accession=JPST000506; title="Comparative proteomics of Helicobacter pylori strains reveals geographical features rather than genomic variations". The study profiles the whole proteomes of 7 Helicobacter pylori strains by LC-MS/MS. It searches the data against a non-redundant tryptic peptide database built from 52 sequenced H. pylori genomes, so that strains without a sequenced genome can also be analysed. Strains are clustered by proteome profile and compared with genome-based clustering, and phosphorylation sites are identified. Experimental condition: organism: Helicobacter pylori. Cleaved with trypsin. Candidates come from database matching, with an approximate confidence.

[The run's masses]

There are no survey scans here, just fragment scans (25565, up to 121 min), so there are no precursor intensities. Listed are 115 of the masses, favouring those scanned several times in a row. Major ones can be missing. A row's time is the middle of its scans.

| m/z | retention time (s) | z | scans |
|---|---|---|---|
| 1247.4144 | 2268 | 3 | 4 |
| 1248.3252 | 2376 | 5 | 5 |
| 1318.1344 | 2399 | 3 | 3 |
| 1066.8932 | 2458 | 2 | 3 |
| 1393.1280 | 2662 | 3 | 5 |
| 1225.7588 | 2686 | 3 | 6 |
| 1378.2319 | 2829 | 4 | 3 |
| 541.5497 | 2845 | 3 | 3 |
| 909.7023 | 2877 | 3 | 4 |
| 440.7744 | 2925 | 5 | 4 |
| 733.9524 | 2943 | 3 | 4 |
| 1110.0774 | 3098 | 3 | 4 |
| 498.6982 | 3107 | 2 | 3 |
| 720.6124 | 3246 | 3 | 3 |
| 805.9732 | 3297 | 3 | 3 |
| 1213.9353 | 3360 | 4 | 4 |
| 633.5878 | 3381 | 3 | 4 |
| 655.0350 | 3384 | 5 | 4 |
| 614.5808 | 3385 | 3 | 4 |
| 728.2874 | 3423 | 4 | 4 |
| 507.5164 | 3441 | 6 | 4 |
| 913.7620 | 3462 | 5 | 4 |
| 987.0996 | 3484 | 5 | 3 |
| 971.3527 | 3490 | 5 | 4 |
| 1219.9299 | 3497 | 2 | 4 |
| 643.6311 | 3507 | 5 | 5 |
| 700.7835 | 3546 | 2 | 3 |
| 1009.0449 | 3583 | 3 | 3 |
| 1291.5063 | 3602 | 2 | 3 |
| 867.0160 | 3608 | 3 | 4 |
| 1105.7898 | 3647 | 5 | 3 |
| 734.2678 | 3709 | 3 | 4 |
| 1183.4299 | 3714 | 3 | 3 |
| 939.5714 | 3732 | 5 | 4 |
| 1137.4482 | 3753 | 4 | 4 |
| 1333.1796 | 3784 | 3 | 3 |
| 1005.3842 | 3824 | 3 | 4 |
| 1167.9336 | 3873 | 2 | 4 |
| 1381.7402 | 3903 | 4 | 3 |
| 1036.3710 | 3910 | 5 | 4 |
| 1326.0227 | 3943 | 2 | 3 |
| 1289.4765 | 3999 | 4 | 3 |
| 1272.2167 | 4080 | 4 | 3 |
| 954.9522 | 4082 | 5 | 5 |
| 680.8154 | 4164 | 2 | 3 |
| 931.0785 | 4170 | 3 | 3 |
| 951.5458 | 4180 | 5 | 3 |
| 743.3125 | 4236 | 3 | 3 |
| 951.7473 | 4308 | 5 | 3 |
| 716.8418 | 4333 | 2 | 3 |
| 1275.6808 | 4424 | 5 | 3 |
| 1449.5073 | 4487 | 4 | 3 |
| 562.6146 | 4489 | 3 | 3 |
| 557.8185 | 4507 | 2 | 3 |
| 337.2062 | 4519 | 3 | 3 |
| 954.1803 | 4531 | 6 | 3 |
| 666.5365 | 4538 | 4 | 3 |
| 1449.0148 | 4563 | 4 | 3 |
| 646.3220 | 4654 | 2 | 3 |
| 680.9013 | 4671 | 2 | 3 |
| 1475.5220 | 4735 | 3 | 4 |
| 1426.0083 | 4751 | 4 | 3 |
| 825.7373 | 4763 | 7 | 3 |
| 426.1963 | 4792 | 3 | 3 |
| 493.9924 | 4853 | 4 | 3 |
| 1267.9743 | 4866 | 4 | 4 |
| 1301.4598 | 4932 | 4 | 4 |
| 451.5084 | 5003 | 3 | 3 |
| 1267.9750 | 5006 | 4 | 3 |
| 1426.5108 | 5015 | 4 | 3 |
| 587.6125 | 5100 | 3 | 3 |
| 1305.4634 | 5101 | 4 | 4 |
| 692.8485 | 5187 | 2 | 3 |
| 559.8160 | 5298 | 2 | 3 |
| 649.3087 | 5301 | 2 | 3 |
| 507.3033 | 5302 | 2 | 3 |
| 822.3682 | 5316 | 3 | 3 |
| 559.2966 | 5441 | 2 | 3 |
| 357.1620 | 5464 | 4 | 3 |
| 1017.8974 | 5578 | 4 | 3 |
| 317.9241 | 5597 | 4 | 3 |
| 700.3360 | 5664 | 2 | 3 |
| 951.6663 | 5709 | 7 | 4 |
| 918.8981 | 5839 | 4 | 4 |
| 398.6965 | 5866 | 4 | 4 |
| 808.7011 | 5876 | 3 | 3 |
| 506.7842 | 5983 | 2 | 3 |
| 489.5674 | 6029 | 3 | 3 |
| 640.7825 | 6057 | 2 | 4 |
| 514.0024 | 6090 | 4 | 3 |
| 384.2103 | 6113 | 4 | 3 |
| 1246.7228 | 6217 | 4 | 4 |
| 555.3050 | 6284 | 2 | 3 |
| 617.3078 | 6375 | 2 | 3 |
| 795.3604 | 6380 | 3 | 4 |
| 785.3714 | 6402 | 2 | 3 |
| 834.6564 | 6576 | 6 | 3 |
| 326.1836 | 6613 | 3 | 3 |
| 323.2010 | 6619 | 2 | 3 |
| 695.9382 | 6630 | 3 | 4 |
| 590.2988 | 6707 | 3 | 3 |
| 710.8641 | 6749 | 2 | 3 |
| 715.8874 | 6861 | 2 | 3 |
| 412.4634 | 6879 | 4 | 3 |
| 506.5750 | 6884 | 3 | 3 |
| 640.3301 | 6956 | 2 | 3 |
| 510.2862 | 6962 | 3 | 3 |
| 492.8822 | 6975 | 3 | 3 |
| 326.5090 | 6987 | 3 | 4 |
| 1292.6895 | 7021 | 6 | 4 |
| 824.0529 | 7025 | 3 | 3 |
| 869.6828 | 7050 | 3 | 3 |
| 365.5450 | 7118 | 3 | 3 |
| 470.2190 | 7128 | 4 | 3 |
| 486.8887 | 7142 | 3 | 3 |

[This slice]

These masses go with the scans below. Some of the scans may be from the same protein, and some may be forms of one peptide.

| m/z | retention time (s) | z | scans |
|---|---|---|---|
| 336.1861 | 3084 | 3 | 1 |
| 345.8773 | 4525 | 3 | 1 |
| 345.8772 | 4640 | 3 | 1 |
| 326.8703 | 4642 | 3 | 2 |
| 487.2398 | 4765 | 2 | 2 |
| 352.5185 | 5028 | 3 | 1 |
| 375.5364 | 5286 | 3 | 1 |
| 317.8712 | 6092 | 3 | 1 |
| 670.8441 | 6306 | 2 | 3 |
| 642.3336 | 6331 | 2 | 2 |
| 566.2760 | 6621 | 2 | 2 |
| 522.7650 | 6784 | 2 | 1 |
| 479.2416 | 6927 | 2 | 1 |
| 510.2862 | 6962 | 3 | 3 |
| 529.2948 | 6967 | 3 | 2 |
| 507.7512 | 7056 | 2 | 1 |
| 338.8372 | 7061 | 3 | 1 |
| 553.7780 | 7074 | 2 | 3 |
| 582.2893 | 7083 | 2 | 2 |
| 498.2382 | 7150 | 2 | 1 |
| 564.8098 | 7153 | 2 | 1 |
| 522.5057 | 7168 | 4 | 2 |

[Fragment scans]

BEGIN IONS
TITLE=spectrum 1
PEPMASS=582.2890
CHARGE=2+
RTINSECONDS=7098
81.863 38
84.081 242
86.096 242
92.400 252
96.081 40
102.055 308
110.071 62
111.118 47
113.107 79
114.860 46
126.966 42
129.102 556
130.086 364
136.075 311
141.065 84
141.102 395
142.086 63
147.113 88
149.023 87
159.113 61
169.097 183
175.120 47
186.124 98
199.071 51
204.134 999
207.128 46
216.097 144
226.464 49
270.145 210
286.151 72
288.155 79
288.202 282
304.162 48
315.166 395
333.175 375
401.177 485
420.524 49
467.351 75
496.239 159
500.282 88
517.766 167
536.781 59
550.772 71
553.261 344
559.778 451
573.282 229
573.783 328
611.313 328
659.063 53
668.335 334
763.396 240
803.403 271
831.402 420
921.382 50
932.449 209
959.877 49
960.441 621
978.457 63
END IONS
Rank 1: ERDPIGYE(cam)K (0.50); alternatively ERDPIGYEK(cam) (0.25)
Source protein: Acetone carboxylase subunit alpha (F7209_03990, A0ABD6HIV7), if the peptide is right
Fragment ions, taking the likeliest candidate:
y(1)-H2O+: 129.102
b(3)+: 401.177
b(7)+: 831.402
y(2)-H2O+: 315.166
y(2)+: 333.175
y(1)-NH3+: 130.086
y(4)+: 553.261
b(6)+: 668.335
b(5)+: 611.313
imm(Y): 136.075
a(1)+: 102.055
a(7)+: 803.403
imm(L/I): 86.096
imm(K-NH3): 84.081
y(6)+: 763.396
parent-H2O++: 573.282
y(8)++: 517.766
y(3)+: 496.239
y(1)+: 147.113
b(2)+: 286.151

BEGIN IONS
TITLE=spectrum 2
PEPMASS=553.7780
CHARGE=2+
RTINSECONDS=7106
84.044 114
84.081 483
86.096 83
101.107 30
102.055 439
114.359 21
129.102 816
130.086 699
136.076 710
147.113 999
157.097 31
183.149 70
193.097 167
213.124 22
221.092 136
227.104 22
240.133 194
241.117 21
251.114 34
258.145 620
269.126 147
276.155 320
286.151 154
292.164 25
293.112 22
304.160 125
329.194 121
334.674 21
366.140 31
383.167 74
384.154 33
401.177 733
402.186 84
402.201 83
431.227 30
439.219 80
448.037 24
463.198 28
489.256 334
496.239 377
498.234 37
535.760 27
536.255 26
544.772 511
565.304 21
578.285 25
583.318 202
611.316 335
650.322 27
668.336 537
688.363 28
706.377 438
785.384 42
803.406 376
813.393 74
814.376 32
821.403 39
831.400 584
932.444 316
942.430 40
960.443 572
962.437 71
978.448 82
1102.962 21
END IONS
Rank 1: ERDPIGYEK (0.99)
Source protein: Acetone carboxylase subunit alpha (F7209_03990, A0ABD6HIV7)
Fragment ions:
y(1)+: 147.113
y(1)-H2O+: 129.102
b(3)+: 401.177
imm(Y): 136.076
y(1)-NH3+: 130.086
y(2)-H2O+: 258.145
b(7)+: 831.400
b(8)+: 960.443
b(6)+: 668.336
parent-H2O++: 544.772
imm(K-NH3): 84.081
a(1)+: 102.055
y(6)+: 706.377
y(4)+: 496.239
a(7)+: 803.406
b(5)+: 611.316
y(8)++: 489.256
y(2)+: 276.155
a(8)+: 932.444
a(5)+: 583.318
internal-GY-CO: 193.097
b(2)+: 286.151
b(2)-NH3+: 269.126
internal-GY: 221.092
imm(E-H2O): 84.044
y(7)-H2O++: 402.201
imm(L/I): 86.096
y(3)+: 439.219
b(7)-H2O+: 813.393
b(3)-H2O+: 383.167
b(8)-H2O+: 942.430
y(7)+: 821.403
b(4)+: 498.234
b(3)-NH3+: 384.154
b(7)-NH3+: 814.376
internal-PIGY: 431.227
imm(K): 101.107
y(6)-H2O+: 688.363
b(6)-H2O+: 650.322
internal-YE: 293.112
b(6)++: 334.674

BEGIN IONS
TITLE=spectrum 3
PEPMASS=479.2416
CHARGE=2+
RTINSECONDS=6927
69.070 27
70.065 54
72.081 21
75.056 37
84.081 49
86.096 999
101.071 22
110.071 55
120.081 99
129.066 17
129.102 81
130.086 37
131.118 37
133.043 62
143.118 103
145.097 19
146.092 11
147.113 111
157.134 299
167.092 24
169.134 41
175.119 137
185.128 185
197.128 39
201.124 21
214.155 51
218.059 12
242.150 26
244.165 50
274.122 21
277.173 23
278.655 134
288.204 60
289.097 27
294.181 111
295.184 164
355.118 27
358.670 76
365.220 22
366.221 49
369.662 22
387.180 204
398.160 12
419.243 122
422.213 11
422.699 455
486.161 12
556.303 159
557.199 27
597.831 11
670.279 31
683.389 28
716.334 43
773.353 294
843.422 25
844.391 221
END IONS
Rank 1: IAGC(cam)HMIR (0.99)
Source protein: Acetone carboxylase subunit alpha (F7209_03990, A0ABD6HIV7)
Fragment ions:
imm(L/I): 86.096
y(7)++: 422.699
a(2)+: 157.134
y(6)+: 773.353
y(7)+: 844.391
y(6)++: 387.180
b(2)+: 185.128
y(4)+: 556.303
y(1)+: 175.119
y(4)++: 278.655
y(3)+: 419.243
y(5)++: 358.670
imm(C(cam)): 133.043
y(2)+: 288.204
imm(H): 110.071
a(3)+: 214.155
y(5)+: 716.334
b(6)+: 670.279
internal-AGC(cam): 289.097
internal-GC(cam)H: 355.118
b(3)+: 242.150
internal-AG-CO: 101.071
internal-AG: 129.066
internal-GC(cam): 218.059
internal-GC(cam)HM: 486.161

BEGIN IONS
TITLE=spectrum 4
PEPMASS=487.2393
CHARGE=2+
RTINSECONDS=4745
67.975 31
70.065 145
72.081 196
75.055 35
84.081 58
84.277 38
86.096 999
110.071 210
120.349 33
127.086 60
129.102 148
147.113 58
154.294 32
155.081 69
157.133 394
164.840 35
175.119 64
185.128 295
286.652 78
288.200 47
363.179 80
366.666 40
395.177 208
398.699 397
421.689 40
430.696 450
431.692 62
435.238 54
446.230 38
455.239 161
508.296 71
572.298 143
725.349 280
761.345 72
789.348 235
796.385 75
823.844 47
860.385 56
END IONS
Relative to scan 3, this peptide measures about 16.00 Da heavier. Shared peaks include scan 3's b(2)+, y(1)+ and y(2)+. Shifted by that mass, divided by the ion's charge: scan 3's y(3)+ to 435.238, y(4)+ to 572.298, y(4)++ to 286.652, y(5)++ to 366.666, y(6)+ to 789.348.
Rank 1: IAGC(cam)HM(ox)IR (0.99)
Source protein: Acetone carboxylase subunit alpha (F7209_03990, A0ABD6HIV7)
Fragment ions:
imm(L/I): 86.096
y(7)++: 430.696
y(7)-CH4SO++: 398.699
a(2)+: 157.133
b(2)+: 185.128
y(6)-CH4SO+: 725.349
y(6)+: 789.348
imm(H): 110.071
y(6)++: 395.177
parent-CH4SO++: 455.239
y(4)+: 572.298
y(6)-CH4SO++: 363.179
y(4)++: 286.652
y(7)-CH4SO+: 796.385
y(4)-CH4SO+: 508.296
y(1)+: 175.119
y(7)+: 860.385
y(3)+: 435.238
y(2)+: 288.200
y(5)++: 366.666

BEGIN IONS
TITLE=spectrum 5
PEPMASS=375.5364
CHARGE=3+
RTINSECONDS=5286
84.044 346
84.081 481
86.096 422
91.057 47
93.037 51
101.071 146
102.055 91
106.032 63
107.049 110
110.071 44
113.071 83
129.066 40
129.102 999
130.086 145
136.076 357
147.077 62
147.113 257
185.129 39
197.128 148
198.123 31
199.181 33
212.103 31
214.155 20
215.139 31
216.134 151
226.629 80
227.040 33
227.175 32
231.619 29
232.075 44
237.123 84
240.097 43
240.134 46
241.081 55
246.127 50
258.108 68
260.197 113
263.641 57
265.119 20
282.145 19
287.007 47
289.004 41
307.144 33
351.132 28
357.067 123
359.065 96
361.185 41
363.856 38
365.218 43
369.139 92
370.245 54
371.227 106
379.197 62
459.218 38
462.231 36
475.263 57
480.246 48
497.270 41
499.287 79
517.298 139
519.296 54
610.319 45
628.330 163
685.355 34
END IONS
Rank 1: SKYTQEQIK (0.99)
Source protein: Acetone carboxylase subunit gamma (DB721_02825, A0A2T6SBR8)
Fragment ions:
y(1)-H2O+: 129.102
imm(K-NH3): 84.081
imm(L/I): 86.096
imm(Y): 136.076
imm(E-H2O): 84.044
y(1)+: 147.113
y(5)-NH3+: 628.330
b(2)+: 216.134
imm(Q): 101.071
y(1)-NH3+: 130.086
y(4)+: 517.298
y(2)+: 260.197
y(3)-NH3+: 371.227
imm(E): 102.055
y(4)-H2O+: 499.287
b(3)+: 379.197
y(3)-H2O+: 370.245
b(4)+: 480.246
b(3)-H2O+: 361.185
b(4)-H2O+: 462.231
b(2)-H2O+: 198.123
b(4)-H2O++: 231.619

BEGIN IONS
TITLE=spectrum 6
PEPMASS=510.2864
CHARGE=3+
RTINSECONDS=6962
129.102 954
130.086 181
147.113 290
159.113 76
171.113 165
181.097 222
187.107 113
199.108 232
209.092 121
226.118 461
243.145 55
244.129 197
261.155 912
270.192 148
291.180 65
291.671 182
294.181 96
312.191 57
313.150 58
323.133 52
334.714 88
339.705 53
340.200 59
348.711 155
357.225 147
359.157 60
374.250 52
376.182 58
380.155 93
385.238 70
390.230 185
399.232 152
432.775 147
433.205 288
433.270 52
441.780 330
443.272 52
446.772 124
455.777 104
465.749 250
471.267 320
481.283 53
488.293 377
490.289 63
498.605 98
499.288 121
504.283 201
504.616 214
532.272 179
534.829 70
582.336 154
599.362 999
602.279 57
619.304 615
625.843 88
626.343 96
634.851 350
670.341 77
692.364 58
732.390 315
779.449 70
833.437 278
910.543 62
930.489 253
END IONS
Rank 1: RLSNKPTISVGDNK (0.99)
Source protein: Malonyl CoA-acyl carrier protein transacylase (BB432_01315, A0AAX0RLB7)
Fragment ions:
b(5)+: 599.362
y(1)-H2O+: 129.102
y(2)+: 261.155
y(6)+: 619.304
b(12)++: 634.851
b(4)+: 471.267
y(7)+: 732.390
y(1)+: 147.113
y(4)+: 433.205
y(8)+: 833.437
y(9)+: 930.489
y(9)++: 465.749
internal-PT: 199.108
internal-PT-H2O: 181.097
parent-NH3+++: 504.616
parent-H2O+++: 504.283
y(2)-NH3+: 244.129
b(7)-H2O++: 390.230
b(5)-NH3++: 291.671
y(1)-NH3+: 130.086
y(5)+: 532.272
internal-PT-CO: 171.113
b(6)++: 348.711
b(5)-NH3+: 582.336
b(7)++: 399.232
b(2)+: 270.192
b(3)+: 357.225
b(8)-H2O++: 446.772
b(9)++: 499.288
internal-SV: 187.107
b(8)++: 455.777
internal-PTI-H2O: 294.181
b(12)-NH3++: 626.343
b(12)-H2O++: 625.843
internal-SV-CO: 159.113
b(7)-H2O+: 779.449
b(5)-H2O++: 291.180
b(9)-H2O++: 490.289
b(8)+: 910.543
y(3)-NH3+: 359.157
b(3)-NH3+: 340.200
y(3)+: 376.182
internal-PTI: 312.191
y(6)-NH3+: 602.279
y(2)-H2O+: 243.145
b(6)-H2O++: 339.705
a(4)+: 443.272

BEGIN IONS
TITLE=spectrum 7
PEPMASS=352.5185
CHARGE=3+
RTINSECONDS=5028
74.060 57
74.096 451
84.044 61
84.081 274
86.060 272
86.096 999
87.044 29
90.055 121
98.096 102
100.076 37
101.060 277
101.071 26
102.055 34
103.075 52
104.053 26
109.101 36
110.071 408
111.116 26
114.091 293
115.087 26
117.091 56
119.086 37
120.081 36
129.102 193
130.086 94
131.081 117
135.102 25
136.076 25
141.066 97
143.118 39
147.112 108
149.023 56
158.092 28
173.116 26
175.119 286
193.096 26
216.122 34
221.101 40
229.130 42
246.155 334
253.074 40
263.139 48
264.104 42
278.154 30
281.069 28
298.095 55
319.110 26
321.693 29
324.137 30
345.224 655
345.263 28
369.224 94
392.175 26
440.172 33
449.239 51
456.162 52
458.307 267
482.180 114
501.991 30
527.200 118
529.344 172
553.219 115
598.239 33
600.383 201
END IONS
Rank 1: (cam)-TC(cam)HAAIVAR (0.85)
Source protein: Phosphoenolpyruvate synthase (ppsA, P56070)
Fragment ions:
imm(L/I): 86.096
y(3)+: 345.224
imm(H): 110.071
y(2)+: 246.155
y(1)+: 175.119
y(4)+: 458.307
y(6)+: 600.383
y(5)+: 529.344
b(4)+: 527.200
a(1)+: 131.081
y(7)++: 369.224
imm(T): 74.060
internal-C(cam)H: 298.095
b(3)+: 456.162
y(8)++: 449.239
y(2)-NH3+: 229.130
b(4)++: 264.104
b(5)+: 598.239
internal-C(cam)HAA: 440.172
y(1)-NH3+: 158.092
b(2)+: 319.110
y(3)++: 173.116

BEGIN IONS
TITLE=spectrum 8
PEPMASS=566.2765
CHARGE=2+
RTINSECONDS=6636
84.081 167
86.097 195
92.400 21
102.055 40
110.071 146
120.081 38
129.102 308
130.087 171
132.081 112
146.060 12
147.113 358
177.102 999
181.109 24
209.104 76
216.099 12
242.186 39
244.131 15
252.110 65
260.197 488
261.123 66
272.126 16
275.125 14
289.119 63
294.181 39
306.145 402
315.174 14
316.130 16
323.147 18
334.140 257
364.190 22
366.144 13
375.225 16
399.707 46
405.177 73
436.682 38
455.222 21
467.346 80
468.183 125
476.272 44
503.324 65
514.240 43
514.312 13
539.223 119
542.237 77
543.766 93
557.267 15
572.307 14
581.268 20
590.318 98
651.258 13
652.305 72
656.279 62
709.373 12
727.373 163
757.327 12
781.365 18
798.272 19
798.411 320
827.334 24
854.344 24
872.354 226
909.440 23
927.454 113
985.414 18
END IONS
Rank 1: (cam)-FEAHNTDLK (0.90)
Source protein: Acetone carboxylase subunit alpha (F7209_03990, A0ABD6HIV7)
Fragment ions:
a(1)+: 177.102
y(2)+: 260.197
a(2)+: 306.145
y(1)+: 147.113
y(7)+: 798.411
y(1)-H2O+: 129.102
b(2)+: 334.140
b(7)+: 872.354
imm(L/I): 86.097
y(1)-NH3+: 130.087
imm(K-NH3): 84.081
y(6)+: 727.373
imm(H): 110.071
internal-HNTD: 468.183
y(8)+: 927.454
y(5)+: 590.318
b(4)+: 542.237
internal-AH: 209.104
b(3)+: 405.177
internal-HN: 252.110
b(5)+: 656.279
y(7)++: 399.707
y(4)+: 476.272
a(4)+: 514.240
imm(E): 102.055
y(2)-H2O+: 242.186
imm(F): 120.081
b(7)++: 436.682
internal-AH-CO: 181.109
b(7)-H2O+: 854.344
y(8)-H2O+: 909.440
y(6)++: 364.190
y(8)-H2O++: 455.222
internal-AHN: 323.147
b(2)-H2O+: 316.130
y(3)+: 375.225
parent-H2O++: 557.267
y(5)-H2O+: 572.307
b(6)+: 757.327
internal-NT: 216.099

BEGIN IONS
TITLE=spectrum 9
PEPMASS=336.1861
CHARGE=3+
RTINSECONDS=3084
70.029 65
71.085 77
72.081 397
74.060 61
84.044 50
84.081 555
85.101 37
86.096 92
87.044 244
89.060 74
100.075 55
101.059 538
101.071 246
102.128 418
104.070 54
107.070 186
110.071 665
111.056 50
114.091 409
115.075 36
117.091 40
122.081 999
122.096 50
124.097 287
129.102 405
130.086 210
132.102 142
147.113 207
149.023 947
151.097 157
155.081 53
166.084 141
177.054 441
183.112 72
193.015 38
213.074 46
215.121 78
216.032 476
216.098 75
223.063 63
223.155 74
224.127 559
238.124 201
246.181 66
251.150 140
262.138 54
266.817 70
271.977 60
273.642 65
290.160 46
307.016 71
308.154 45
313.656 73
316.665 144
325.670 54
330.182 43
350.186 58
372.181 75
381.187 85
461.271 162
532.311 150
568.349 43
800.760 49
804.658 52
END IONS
Rank 1: HISHASQVK (0.95)
Source protein: Acetone carboxylase subunit alpha (F7209_03990, A0ABD6HIV7)
Fragment ions:
imm(H): 110.071
imm(K-NH3): 84.081
y(1)-H2O+: 129.102
imm(V): 72.081
imm(Q): 101.071
y(1)-NH3+: 130.086
y(1)+: 147.113
b(4)++: 238.124
y(4)+: 461.271
y(5)+: 532.311
b(2)+: 251.150
imm(L/I): 86.096
b(7)++: 381.187
b(7)-H2O++: 372.181
a(2)+: 223.155
y(2)+: 246.181
b(5)++: 273.642
y(1)++: 74.060
imm(Q-NH3): 84.044
b(6)-H2O++: 308.154
parent-H2O+++: 330.182

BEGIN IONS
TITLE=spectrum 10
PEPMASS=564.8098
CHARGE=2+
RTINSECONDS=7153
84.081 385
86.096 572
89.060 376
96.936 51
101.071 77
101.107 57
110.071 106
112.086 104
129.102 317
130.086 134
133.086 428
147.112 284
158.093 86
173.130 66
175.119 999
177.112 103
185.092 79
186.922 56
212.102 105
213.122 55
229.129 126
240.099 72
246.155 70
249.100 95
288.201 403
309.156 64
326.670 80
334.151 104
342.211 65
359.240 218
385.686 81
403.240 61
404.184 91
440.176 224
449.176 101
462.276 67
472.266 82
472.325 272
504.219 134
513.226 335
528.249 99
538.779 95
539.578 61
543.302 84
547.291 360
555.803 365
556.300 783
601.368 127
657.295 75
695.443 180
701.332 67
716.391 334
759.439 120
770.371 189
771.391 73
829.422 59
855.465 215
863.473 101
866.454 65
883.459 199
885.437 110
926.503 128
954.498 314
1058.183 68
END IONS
Rank 1: (cam)-QARDEILAR (0.75)
Source protein: Acetone carboxylase subunit alpha (F7209_03990, A0ABD6HIV7), if the peptide is right
Fragment ions:
y(1)+: 175.119
parent-NH3++: 556.300
imm(L/I): 86.096
parent-H2O++: 555.803
y(6)+: 716.391
b(8)+: 954.498
y(4)+: 472.325
y(3)+: 359.240
y(7)-NH3+: 855.465
b(7)+: 883.459
b(6)+: 770.371
y(8)-NH3+: 926.503
y(5)+: 601.368
a(2)+: 229.129
imm(R-NH3): 112.086
b(4)+: 528.249
a(1)+: 158.093
y(8)++: 472.266
b(6)++: 385.686
imm(Q): 101.071
b(5)+: 657.295
b(2)-NH3+: 240.099
y(2)+: 246.155
y(3)-NH3+: 342.211

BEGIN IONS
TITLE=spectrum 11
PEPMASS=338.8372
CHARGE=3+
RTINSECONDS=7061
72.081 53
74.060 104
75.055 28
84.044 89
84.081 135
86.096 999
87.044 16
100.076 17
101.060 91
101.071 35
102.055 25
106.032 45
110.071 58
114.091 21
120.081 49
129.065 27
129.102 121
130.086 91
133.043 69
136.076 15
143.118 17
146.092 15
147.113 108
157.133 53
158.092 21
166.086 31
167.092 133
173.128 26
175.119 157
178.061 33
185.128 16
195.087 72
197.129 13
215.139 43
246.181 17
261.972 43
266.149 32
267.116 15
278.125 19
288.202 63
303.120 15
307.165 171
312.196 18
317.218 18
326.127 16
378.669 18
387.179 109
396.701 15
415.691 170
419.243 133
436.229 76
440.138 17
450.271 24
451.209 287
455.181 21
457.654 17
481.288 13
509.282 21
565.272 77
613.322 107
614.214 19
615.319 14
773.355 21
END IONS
Against scan 3, the neutral mass is about 57.02 Da heavier. Shared peaks include that scan's b(2)+, y(1)+, y(2)+ and y(3)+. Moved by the same mass, divided by the ion's charge: that scan's y(4)+ to 613.322, y(4)++ to 307.165, y(5)+ to 773.355, y(5)++ to 387.179, y(6)++ to 415.691.
Rank 1: IAGC(cam)H(cam)MIR (0.75)
Source protein: Acetone carboxylase subunit alpha (F7209_03990, A0ABD6HIV7), if the peptide is right
Fragment ions:
imm(L/I): 86.096
y(7)++: 451.209
y(4)++: 307.165
y(6)++: 415.691
y(1)+: 175.119
y(3)+: 419.243
y(5)++: 387.179
y(4)+: 613.322
imm(C(cam)): 133.043
y(2)+: 288.202
imm(H): 110.071
a(2)+: 157.133
internal-AG-CO: 101.071
internal-AG: 129.065
y(5)+: 773.355
y(1)-NH3+: 158.092
y(5)-NH3++: 378.669
b(2)+: 185.128
internal-H(cam)M: 326.127

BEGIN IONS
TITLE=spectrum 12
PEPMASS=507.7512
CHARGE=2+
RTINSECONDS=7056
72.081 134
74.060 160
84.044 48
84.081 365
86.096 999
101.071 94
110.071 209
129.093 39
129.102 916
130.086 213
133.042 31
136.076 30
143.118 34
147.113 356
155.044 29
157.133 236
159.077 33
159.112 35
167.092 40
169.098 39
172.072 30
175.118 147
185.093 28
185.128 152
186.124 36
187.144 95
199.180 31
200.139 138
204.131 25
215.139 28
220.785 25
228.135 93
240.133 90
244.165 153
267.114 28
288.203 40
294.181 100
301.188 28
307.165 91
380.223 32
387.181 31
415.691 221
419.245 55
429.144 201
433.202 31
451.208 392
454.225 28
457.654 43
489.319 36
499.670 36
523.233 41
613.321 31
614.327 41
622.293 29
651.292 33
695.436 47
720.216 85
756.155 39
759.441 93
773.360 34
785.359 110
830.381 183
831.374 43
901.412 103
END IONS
Compared with scan 3, the neutral mass is about 57.02 Da heavier. The peaks in common include scan 3's b(2)+, y(1)+, y(2)+ and y(3)+. Moved by the same mass, divided by the ion's charge: scan 3's y(4)+ to 613.321, y(4)++ to 307.165, y(5)+ to 773.360, y(5)++ to 387.181, y(6)+ to 830.381.
Rank 1: IAGC(cam)H(cam)MIR (0.75)
Source protein: Acetone carboxylase subunit alpha (F7209_03990, A0ABD6HIV7), if the peptide is right
Fragment ions:
imm(L/I): 86.096
y(7)++: 451.208
a(2)+: 157.133
y(6)++: 415.691
imm(H): 110.071
y(6)+: 830.381
b(2)+: 185.128
y(1)+: 175.118
y(7)+: 901.412
y(4)++: 307.165
y(3)+: 419.245
y(2)+: 288.203
y(5)+: 773.360
imm(C(cam)): 133.042
y(4)+: 613.321
y(5)++: 387.181

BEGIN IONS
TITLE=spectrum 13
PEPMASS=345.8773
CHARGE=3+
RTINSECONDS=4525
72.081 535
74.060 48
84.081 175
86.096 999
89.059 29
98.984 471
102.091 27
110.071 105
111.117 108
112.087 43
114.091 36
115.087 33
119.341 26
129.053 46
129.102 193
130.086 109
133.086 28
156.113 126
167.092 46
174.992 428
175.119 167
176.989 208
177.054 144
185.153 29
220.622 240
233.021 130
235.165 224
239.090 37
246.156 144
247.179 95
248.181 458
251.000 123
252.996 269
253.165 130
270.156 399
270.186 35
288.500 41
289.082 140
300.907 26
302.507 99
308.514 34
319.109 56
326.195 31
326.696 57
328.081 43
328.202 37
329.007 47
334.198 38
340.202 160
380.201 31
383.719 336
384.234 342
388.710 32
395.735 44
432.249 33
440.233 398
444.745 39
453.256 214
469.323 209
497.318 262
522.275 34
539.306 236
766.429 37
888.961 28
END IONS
Rank 1: LRGGIVH(cam)AR (0.90)
Source protein: Acetone carboxylase subunit alpha (F7209_03990, A0ABD6HIV7)
Fragment ions:
imm(L/I): 86.096
imm(V): 72.081
y(4)++: 270.156
y(3)+: 440.233
b(4)+: 384.234
y(7)++: 383.719
b(5)+: 497.318
y(3)++: 220.622
y(4)+: 539.306
y(8)-NH3++: 453.256
a(5)+: 469.323
y(1)+: 175.119
parent-NH3+++: 340.202
y(2)+: 246.156
b(2)-NH3+: 253.165
imm(H): 110.071
y(5)++: 326.696
b(7)++: 395.735
imm(R-NH3): 112.087
y(7)+: 766.429
y(4)-NH3+: 522.275

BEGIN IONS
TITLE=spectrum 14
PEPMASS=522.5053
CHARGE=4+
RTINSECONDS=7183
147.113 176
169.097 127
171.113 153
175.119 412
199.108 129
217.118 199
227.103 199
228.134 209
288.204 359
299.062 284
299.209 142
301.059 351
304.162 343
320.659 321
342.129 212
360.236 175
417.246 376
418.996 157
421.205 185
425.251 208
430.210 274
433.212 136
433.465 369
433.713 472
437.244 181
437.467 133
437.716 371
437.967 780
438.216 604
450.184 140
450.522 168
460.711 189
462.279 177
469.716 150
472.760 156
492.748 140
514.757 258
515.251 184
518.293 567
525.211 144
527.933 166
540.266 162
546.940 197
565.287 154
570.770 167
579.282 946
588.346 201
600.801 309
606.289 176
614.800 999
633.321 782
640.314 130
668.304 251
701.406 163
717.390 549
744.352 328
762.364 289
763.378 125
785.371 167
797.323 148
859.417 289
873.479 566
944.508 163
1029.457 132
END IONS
Rank 1: KQEETQRQEAPEDTLER (0.75)
Fragment ions:
b(10)++: 614.800
b(9)++: 579.282
y(5)+: 633.321
y(4)+: 518.293
y(1)+: 175.119
y(3)+: 417.246
y(2)+: 304.162
b(6)+: 744.352
y(6)+: 762.364
y(7)+: 859.417
y(7)++: 430.210
b(8)++: 514.757
internal-PED: 342.129
y(7)-H2O++: 421.205
b(4)+: 515.251
b(10)-NH3++: 606.289
b(9)-NH3++: 570.770

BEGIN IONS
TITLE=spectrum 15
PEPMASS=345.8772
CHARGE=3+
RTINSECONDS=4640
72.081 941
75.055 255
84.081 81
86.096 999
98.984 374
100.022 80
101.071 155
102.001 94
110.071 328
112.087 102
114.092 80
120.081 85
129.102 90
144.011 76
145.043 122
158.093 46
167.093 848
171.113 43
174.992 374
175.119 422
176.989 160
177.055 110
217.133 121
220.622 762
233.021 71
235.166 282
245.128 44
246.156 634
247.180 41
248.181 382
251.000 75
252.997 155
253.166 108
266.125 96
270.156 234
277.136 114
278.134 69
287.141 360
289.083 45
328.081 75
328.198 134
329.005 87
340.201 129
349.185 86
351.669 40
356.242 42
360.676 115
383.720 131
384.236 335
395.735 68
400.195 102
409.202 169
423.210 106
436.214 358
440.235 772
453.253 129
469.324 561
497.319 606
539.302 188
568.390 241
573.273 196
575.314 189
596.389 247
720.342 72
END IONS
The same precursor as scan 13, but 2 min later. Shared peaks include scan 13's b(7)++, y(1)+, y(2)+, y(3)+, y(3)++, y(4)+, y(4)++ and y(7)++.
Rank 1: LRGGIVH(cam)AR (0.90)
Source protein: Acetone carboxylase subunit alpha (F7209_03990, A0ABD6HIV7)
Fragment ions:
imm(L/I): 86.096
imm(V): 72.081
y(3)+: 440.235
y(3)++: 220.622
y(2)+: 246.156
b(5)+: 497.319
a(5)+: 469.324
y(1)+: 175.119
b(4)+: 384.236
imm(H): 110.071
b(6)+: 596.389
a(6)+: 568.390
y(4)++: 270.156
y(4)+: 539.302
y(7)++: 383.720
y(8)-NH3++: 453.253
parent-NH3+++: 340.201
b(2)-NH3+: 253.166
y(3)-NH3+: 423.210
imm(R-NH3): 112.087
internal-H(cam)A: 266.125
b(7)++: 395.735
y(1)-NH3+: 158.093
internal-GI: 171.113
a(4)+: 356.242

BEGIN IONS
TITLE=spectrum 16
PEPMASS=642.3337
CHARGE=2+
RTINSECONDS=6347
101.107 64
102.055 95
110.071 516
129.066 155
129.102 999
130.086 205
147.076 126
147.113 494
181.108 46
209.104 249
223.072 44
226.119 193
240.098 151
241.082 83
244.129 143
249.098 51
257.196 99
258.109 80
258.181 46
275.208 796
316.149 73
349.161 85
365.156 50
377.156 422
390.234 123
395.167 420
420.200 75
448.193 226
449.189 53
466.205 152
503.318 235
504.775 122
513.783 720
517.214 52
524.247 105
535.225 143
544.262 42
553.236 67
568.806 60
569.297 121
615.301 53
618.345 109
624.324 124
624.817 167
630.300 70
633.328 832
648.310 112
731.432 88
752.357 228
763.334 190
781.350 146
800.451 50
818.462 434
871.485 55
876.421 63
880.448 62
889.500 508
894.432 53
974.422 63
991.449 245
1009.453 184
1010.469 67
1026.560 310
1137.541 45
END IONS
Rank 1: EQHASLDLDKK (0.99)
Source protein: Large ribosomal subunit protein bL9 (rplI, A0AB74KPF0) (or a close relative)
Fragment ions:
y(1)-H2O+: 129.102
parent-H2O++: 633.328
y(2)+: 275.208
y(9)++: 513.783
imm(H): 110.071
y(8)+: 889.500
y(1)+: 147.113
y(7)+: 818.462
b(3)-H2O+: 377.156
b(3)+: 395.167
y(9)+: 1026.560
internal-HA: 209.104
b(9)-H2O+: 991.449
y(4)+: 503.318
b(4)-H2O+: 448.193
y(1)-NH3+: 130.086
b(7)-H2O+: 763.334
b(9)+: 1009.453
b(4)+: 466.205
b(2)-H2O+: 240.098
b(7)+: 781.350
internal-DK: 244.129
b(5)-H2O+: 535.225
y(3)+: 390.234
y(9)-H2O++: 504.775
y(10)-NH3++: 569.297
b(6)-H2O+: 648.310
y(5)+: 618.345
y(2)-H2O+: 257.196
a(1)+: 102.055
y(6)+: 731.432
b(2)-NH3+: 241.082
b(2)+: 258.109
internal-SLD: 316.149
b(5)+: 553.236
imm(K): 101.107
b(8)-H2O+: 876.421
y(10)-H2O++: 568.806
y(8)-H2O+: 871.485
b(8)+: 894.432
y(7)-H2O+: 800.451
internal-HA-CO: 181.108
y(2)-NH3+: 258.181

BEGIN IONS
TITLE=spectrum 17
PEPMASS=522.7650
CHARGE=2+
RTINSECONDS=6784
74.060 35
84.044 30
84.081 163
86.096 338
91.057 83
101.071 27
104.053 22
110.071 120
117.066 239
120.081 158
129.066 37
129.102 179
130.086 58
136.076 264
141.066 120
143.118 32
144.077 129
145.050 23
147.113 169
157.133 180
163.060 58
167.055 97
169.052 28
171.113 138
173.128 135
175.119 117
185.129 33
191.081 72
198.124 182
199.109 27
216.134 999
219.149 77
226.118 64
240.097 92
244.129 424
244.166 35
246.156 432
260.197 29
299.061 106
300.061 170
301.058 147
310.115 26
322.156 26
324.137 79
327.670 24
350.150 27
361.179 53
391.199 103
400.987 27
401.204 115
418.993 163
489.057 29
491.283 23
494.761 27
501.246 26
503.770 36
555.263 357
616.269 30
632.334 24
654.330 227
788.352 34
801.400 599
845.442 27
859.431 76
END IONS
Rank 1: (cam)-SVFVGHDAR (0.60)
Source protein: Phospho-sugar mutase (BB451_06570, A0AB73QKW8), if the peptide is right
Fragment ions:
a(2)+: 216.134
y(7)+: 801.400
y(2)+: 246.156
b(2)+: 244.129
y(5)+: 555.263
a(1)+: 117.066
y(6)+: 654.330
imm(F): 120.081
imm(H): 110.071
y(1)+: 175.119
y(7)++: 401.204
b(3)+: 391.199
b(2)-H2O+: 226.118
y(3)+: 361.179
internal-GHD: 310.115
y(6)++: 327.670

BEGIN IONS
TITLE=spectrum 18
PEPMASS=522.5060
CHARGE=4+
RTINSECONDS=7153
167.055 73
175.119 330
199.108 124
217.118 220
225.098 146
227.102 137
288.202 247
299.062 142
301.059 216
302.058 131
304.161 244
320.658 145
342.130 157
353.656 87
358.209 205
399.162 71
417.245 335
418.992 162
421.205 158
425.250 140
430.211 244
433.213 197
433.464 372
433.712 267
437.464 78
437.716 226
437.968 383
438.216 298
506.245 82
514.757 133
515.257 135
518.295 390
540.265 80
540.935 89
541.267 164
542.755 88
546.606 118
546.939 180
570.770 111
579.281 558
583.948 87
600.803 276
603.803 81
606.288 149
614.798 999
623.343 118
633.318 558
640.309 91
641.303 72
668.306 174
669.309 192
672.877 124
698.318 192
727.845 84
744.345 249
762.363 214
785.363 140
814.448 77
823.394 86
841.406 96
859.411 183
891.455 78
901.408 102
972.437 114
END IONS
Rank 1: KQEETQRQEAPEDTLER (0.75)
Fragment ions:
b(10)++: 614.798
b(9)++: 579.281
y(5)+: 633.318
y(4)+: 518.295
y(3)+: 417.245
y(1)+: 175.119
b(6)+: 744.345
y(7)++: 430.211
y(2)+: 304.161
y(6)+: 762.363
a(3)+: 358.209
y(7)+: 859.411
y(7)-H2O++: 421.205
internal-PED: 342.130
b(10)-NH3++: 606.288
b(13)++: 785.363
internal-PE: 227.102
internal-ETQR: 515.257
b(8)++: 514.757
internal-PE-CO: 199.108
b(9)-NH3++: 570.770
y(7)-H2O+: 841.406
b(12)++: 727.845
b(8)-NH3++: 506.245

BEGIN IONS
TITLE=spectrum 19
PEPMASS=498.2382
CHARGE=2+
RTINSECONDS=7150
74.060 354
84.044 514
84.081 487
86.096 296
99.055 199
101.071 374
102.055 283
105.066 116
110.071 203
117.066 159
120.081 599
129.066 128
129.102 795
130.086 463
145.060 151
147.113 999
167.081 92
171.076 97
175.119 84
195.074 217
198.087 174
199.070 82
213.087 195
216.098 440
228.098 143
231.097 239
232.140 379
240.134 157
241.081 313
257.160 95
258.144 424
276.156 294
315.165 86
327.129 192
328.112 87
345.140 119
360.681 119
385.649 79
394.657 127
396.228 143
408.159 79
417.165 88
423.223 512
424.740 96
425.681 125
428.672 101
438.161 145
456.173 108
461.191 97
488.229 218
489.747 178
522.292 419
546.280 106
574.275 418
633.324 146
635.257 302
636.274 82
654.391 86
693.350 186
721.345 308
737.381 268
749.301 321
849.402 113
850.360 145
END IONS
Rank 1: EESQVFEK (0.95)
Source protein: Phosphoenolpyruvate synthase (ppsA, P56070)
Fragment ions:
y(1)+: 147.113
y(1)-H2O+: 129.102
imm(F): 120.081
imm(E-H2O): 84.044
y(3)+: 423.223
imm(K-NH3): 84.081
y(1)-NH3+: 130.086
y(2)-H2O+: 258.144
y(4)+: 522.292
imm(Q): 101.071
b(2)-H2O+: 241.081
y(2)+: 276.156
a(1)+: 102.055
y(6)+: 737.381
a(2)+: 231.097
internal-ESQ-H2O: 327.129
y(5)-NH3+: 633.324
y(6)-NH3++: 360.681
internal-ESQ: 345.140
y(7)-NH3+: 849.402
b(4)-H2O+: 456.173
b(3)-H2O+: 328.112
internal-SQV: 315.165

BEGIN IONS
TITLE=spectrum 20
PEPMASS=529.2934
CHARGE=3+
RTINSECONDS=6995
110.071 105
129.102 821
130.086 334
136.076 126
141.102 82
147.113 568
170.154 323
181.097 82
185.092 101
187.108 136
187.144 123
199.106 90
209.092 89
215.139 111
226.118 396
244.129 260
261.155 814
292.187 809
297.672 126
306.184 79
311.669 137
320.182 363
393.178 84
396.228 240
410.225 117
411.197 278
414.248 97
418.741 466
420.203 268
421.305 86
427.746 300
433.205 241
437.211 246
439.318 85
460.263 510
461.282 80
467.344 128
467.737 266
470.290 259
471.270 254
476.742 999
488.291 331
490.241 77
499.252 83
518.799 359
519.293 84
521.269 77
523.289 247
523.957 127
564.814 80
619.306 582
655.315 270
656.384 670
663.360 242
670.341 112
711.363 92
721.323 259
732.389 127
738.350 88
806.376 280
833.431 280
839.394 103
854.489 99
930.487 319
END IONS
Relative to scan 6, the neutral mass is about 57.02 Da heavier. Recurring here: scan 6's y(1)+, y(2)+, y(4)+, y(6)+, y(7)+, y(8)+ and y(9)+. Shifted by that mass, divided by the ion's charge: that scan's b(3)+ to 414.248, b(5)+ to 656.384, b(7)++ to 427.746, b(12)++ to 663.360.
Rank 1: (cam)-RLSNKPTISVGDNK (0.50); alternatively RLSNK(cam)PTISVGDNK (0.20)
Source protein: Malonyl CoA-acyl carrier protein transacylase (BB432_01315, A0AAX0RLB7), if the peptide is right
Fragment ions, taking the likeliest candidate:
y(1)-H2O+: 129.102
y(2)+: 261.155
b(5)+: 656.384
y(6)+: 619.306
y(1)+: 147.113
b(7)-H2O++: 418.741
b(5)-NH3++: 320.182
b(9)-H2O++: 518.799
y(1)-NH3+: 130.086
y(9)+: 930.487
b(7)++: 427.746
y(8)+: 833.431
y(2)-NH3+: 244.129
parent-H2O+++: 523.289
b(12)++: 663.360
y(4)+: 433.205
internal-SV: 187.108
y(7)+: 732.389
internal-TI-CO: 187.144
internal-TI: 215.139
b(7)+: 854.489
b(3)+: 414.248
internal-PT: 199.106
b(9)-NH3++: 519.293
internal-PT-H2O: 181.097

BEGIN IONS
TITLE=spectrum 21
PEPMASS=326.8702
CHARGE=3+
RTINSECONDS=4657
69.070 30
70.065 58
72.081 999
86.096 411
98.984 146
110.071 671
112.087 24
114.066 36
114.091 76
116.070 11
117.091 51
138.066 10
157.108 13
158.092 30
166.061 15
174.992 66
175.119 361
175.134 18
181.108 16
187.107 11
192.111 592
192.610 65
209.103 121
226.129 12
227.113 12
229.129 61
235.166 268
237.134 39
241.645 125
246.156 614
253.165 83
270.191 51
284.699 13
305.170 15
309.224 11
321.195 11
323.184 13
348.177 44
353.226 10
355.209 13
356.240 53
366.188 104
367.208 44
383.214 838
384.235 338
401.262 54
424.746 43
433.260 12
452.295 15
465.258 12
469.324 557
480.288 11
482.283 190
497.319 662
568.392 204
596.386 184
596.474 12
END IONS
Compared with scan 15, this peptide measures about 57.02 Da lighter. Recurring here: scan 15's b(4)+, b(5)+, b(6)+, y(1)+ and y(2)+. Moved by the same mass, divided by the ion's charge: that scan's y(3)+ to 383.214, y(3)++ to 192.111, y(4)+ to 482.283, y(4)++ to 241.645, y(7)++ to 355.209.
Rank 1: LRGGIVHAR (0.99)
Source protein: Acetone carboxylase subunit alpha (F7209_03990, A0ABD6HIV7)
Fragment ions:
imm(V): 72.081
y(3)+: 383.214
imm(H): 110.071
b(5)+: 497.319
y(2)+: 246.156
y(3)++: 192.111
a(5)+: 469.324
imm(L/I): 86.096
y(1)+: 175.119
b(4)+: 384.235
a(6)+: 568.392
y(4)+: 482.283
b(6)+: 596.386
y(4)++: 241.645
internal-HA: 209.103
y(3)-NH3+: 366.188
b(2)-NH3+: 253.165
y(3)++ iso1: 192.610
y(2)-NH3+: 229.129
a(4)+: 356.240
b(2)+: 270.191
b(4)-NH3+: 367.208
y(8)-NH3++: 424.746
internal-VH: 237.134
y(1)-NH3+: 158.092
imm(R-NH3): 112.087
internal-HA-CO: 181.108
y(7)++: 355.209
y(1)-H2O+: 157.108
y(4)-NH3+: 465.258
y(8)++: 433.260
parent-NH3+++: 321.195
b(5)-NH3+: 480.288

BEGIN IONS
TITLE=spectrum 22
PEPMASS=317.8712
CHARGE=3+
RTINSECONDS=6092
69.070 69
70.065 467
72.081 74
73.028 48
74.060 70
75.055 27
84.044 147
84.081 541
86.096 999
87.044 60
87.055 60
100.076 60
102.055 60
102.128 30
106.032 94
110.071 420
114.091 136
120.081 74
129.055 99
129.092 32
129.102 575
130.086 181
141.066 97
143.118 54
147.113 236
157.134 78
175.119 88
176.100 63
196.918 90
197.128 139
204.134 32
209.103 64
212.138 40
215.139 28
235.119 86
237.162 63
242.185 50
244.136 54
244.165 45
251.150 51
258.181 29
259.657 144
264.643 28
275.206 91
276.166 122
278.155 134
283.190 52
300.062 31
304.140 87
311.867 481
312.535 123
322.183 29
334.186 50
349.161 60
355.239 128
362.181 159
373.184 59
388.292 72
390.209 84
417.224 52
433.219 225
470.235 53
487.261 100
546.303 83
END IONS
Rank 1: ELHALIKK (0.90)
Source protein: D-lactate dehydrogenase (cytochrome) (B0X41_07785, A0AB36KB91)
Fragment ions:
imm(L/I): 86.096
y(1)-H2O+: 129.102
imm(K-NH3): 84.081
parent-H2O+++: 311.867
imm(H): 110.071
y(1)+: 147.113
b(4)-H2O+: 433.219
y(1)-NH3+: 130.086
b(3)-H2O+: 362.181
imm(E-H2O): 84.044
y(6)++: 355.239
y(2)+: 275.206
b(5)-H2O+: 546.303
y(3)+: 388.292
y(1)++: 74.060
y(6)+++: 237.162
a(1)+: 102.055
y(2)-NH3+: 258.181
a(2)+: 215.139

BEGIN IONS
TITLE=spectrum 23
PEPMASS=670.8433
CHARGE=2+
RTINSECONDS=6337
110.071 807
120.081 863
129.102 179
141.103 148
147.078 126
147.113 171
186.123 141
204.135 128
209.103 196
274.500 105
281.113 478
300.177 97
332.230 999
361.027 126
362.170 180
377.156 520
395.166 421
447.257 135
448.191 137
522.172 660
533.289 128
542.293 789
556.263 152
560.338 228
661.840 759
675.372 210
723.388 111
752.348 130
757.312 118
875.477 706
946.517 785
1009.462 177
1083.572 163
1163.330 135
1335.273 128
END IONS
Relative to scan 16, this peptide measures about 57.02 Da heavier. Shared peaks include scan 16's b(3)+, b(9)+ and y(1)+. Shifted by that mass: scan 16's y(2)+ to 332.230, y(3)+ to 447.257, y(4)+ to 560.338, y(5)+ to 675.372, y(7)+ to 875.477.
Rank 1: EQHASLDLDK(cam)K (0.70); alternatively EQHASLDLDKK(cam) (0.05)
Source protein: Large ribosomal subunit protein bL9 (rplI, A0AB74KPF0) (or a close relative), if the peptide is right
Fragment ions, taking the likeliest candidate:
y(2)+: 332.230
imm(H): 110.071
y(9)++: 542.293
y(8)+: 946.517
parent-H2O++: 661.840
y(7)+: 875.477
b(3)-H2O+: 377.156
b(3)+: 395.166
y(4)+: 560.338
y(5)+: 675.372
internal-HA: 209.103
y(1)-H2O+: 129.102
b(9)+: 1009.462
y(1)+: 147.113
y(9)+: 1083.572
b(4)-H2O+: 448.191
y(3)+: 447.257
y(9)-H2O++: 533.289

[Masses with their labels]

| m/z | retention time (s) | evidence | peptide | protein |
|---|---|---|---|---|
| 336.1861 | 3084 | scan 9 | HISHASQVK | Acetone carboxylase subunit alpha (A0ABD6HIV7) |
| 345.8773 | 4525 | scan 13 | LRGGIVH(cam)AR | Acetone carboxylase subunit alpha (A0ABD6HIV7) |
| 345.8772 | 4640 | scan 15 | LRGGIVH(cam)AR | Acetone carboxylase subunit alpha (A0ABD6HIV7) |
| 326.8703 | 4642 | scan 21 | LRGGIVHAR | Acetone carboxylase subunit alpha (A0ABD6HIV7) |
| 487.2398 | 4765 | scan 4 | IAGC(cam)HM(ox)IR | Acetone carboxylase subunit alpha (A0ABD6HIV7) |
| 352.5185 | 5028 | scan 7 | (cam)-TC(cam)HAAIVAR | ppsA |
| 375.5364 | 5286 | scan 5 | SKYTQEQIK | Acetone carboxylase subunit gamma (A0A2T6SBR8) |
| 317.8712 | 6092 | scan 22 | ELHALIKK | D-lactate dehydrogenase (cytochrome) (A0AB36KB91) |
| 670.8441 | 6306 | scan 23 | EQHASLDLDK(cam)K (uncertain) | rplI (or a close relative), if the peptide is right |
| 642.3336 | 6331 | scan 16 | EQHASLDLDKK | rplI (or a close relative) |
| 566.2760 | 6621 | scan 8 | (cam)-FEAHNTDLK | Acetone carboxylase subunit alpha (A0ABD6HIV7) |
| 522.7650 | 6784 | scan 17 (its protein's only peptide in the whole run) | (cam)-SVFVGHDAR (uncertain) | Phospho-sugar mutase (A0AB73QKW8), if the peptide is right (rests on one peptide) |
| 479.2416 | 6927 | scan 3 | IAGC(cam)HMIR | Acetone carboxylase subunit alpha (A0ABD6HIV7) |
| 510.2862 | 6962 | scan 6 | RLSNKPTISVGDNK | Malonyl CoA-acyl carrier protein transacylase (A0AAX0RLB7) |
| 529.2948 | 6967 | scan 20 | (cam)-RLSNKPTISVGDNK (uncertain) | Malonyl CoA-acyl carrier protein transacylase (A0AAX0RLB7), if the peptide is right |
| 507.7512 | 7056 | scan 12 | IAGC(cam)H(cam)MIR (uncertain) | Acetone carboxylase subunit alpha (A0ABD6HIV7), if the peptide is right |
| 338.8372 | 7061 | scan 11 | IAGC(cam)H(cam)MIR (uncertain) | Acetone carboxylase subunit alpha (A0ABD6HIV7), if the peptide is right |
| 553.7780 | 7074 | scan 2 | ERDPIGYEK | Acetone carboxylase subunit alpha (A0ABD6HIV7) |
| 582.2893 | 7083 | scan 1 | ERDPIGYE(cam)K (only a guess) | Acetone carboxylase subunit alpha (A0ABD6HIV7), if the peptide is right |
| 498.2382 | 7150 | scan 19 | EESQVFEK | ppsA |
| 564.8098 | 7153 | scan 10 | (cam)-QARDEILAR (uncertain) | Acetone carboxylase subunit alpha (A0ABD6HIV7), if the peptide is right |
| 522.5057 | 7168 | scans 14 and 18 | KQEETQRQEAPEDTLER (uncertain) | - |

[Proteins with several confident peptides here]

- Scans 2, 3, 4, 8, 9, 13, 15 and 21: 5 peptides of Acetone carboxylase subunit alpha (F7209_03990, A0ABD6HIV7). These scans cover residues 38-46, 51-59, 225-232, 547-555 and 580-588 of its 765 residues. Scans 1, 10, 11 and 12 may belong here too.
- Scans 7 and 19: 2 peptides of Phosphoenolpyruvate synthase (ppsA, P56070). These scans cover residues 348-355 and 428-436 of its 812 residues.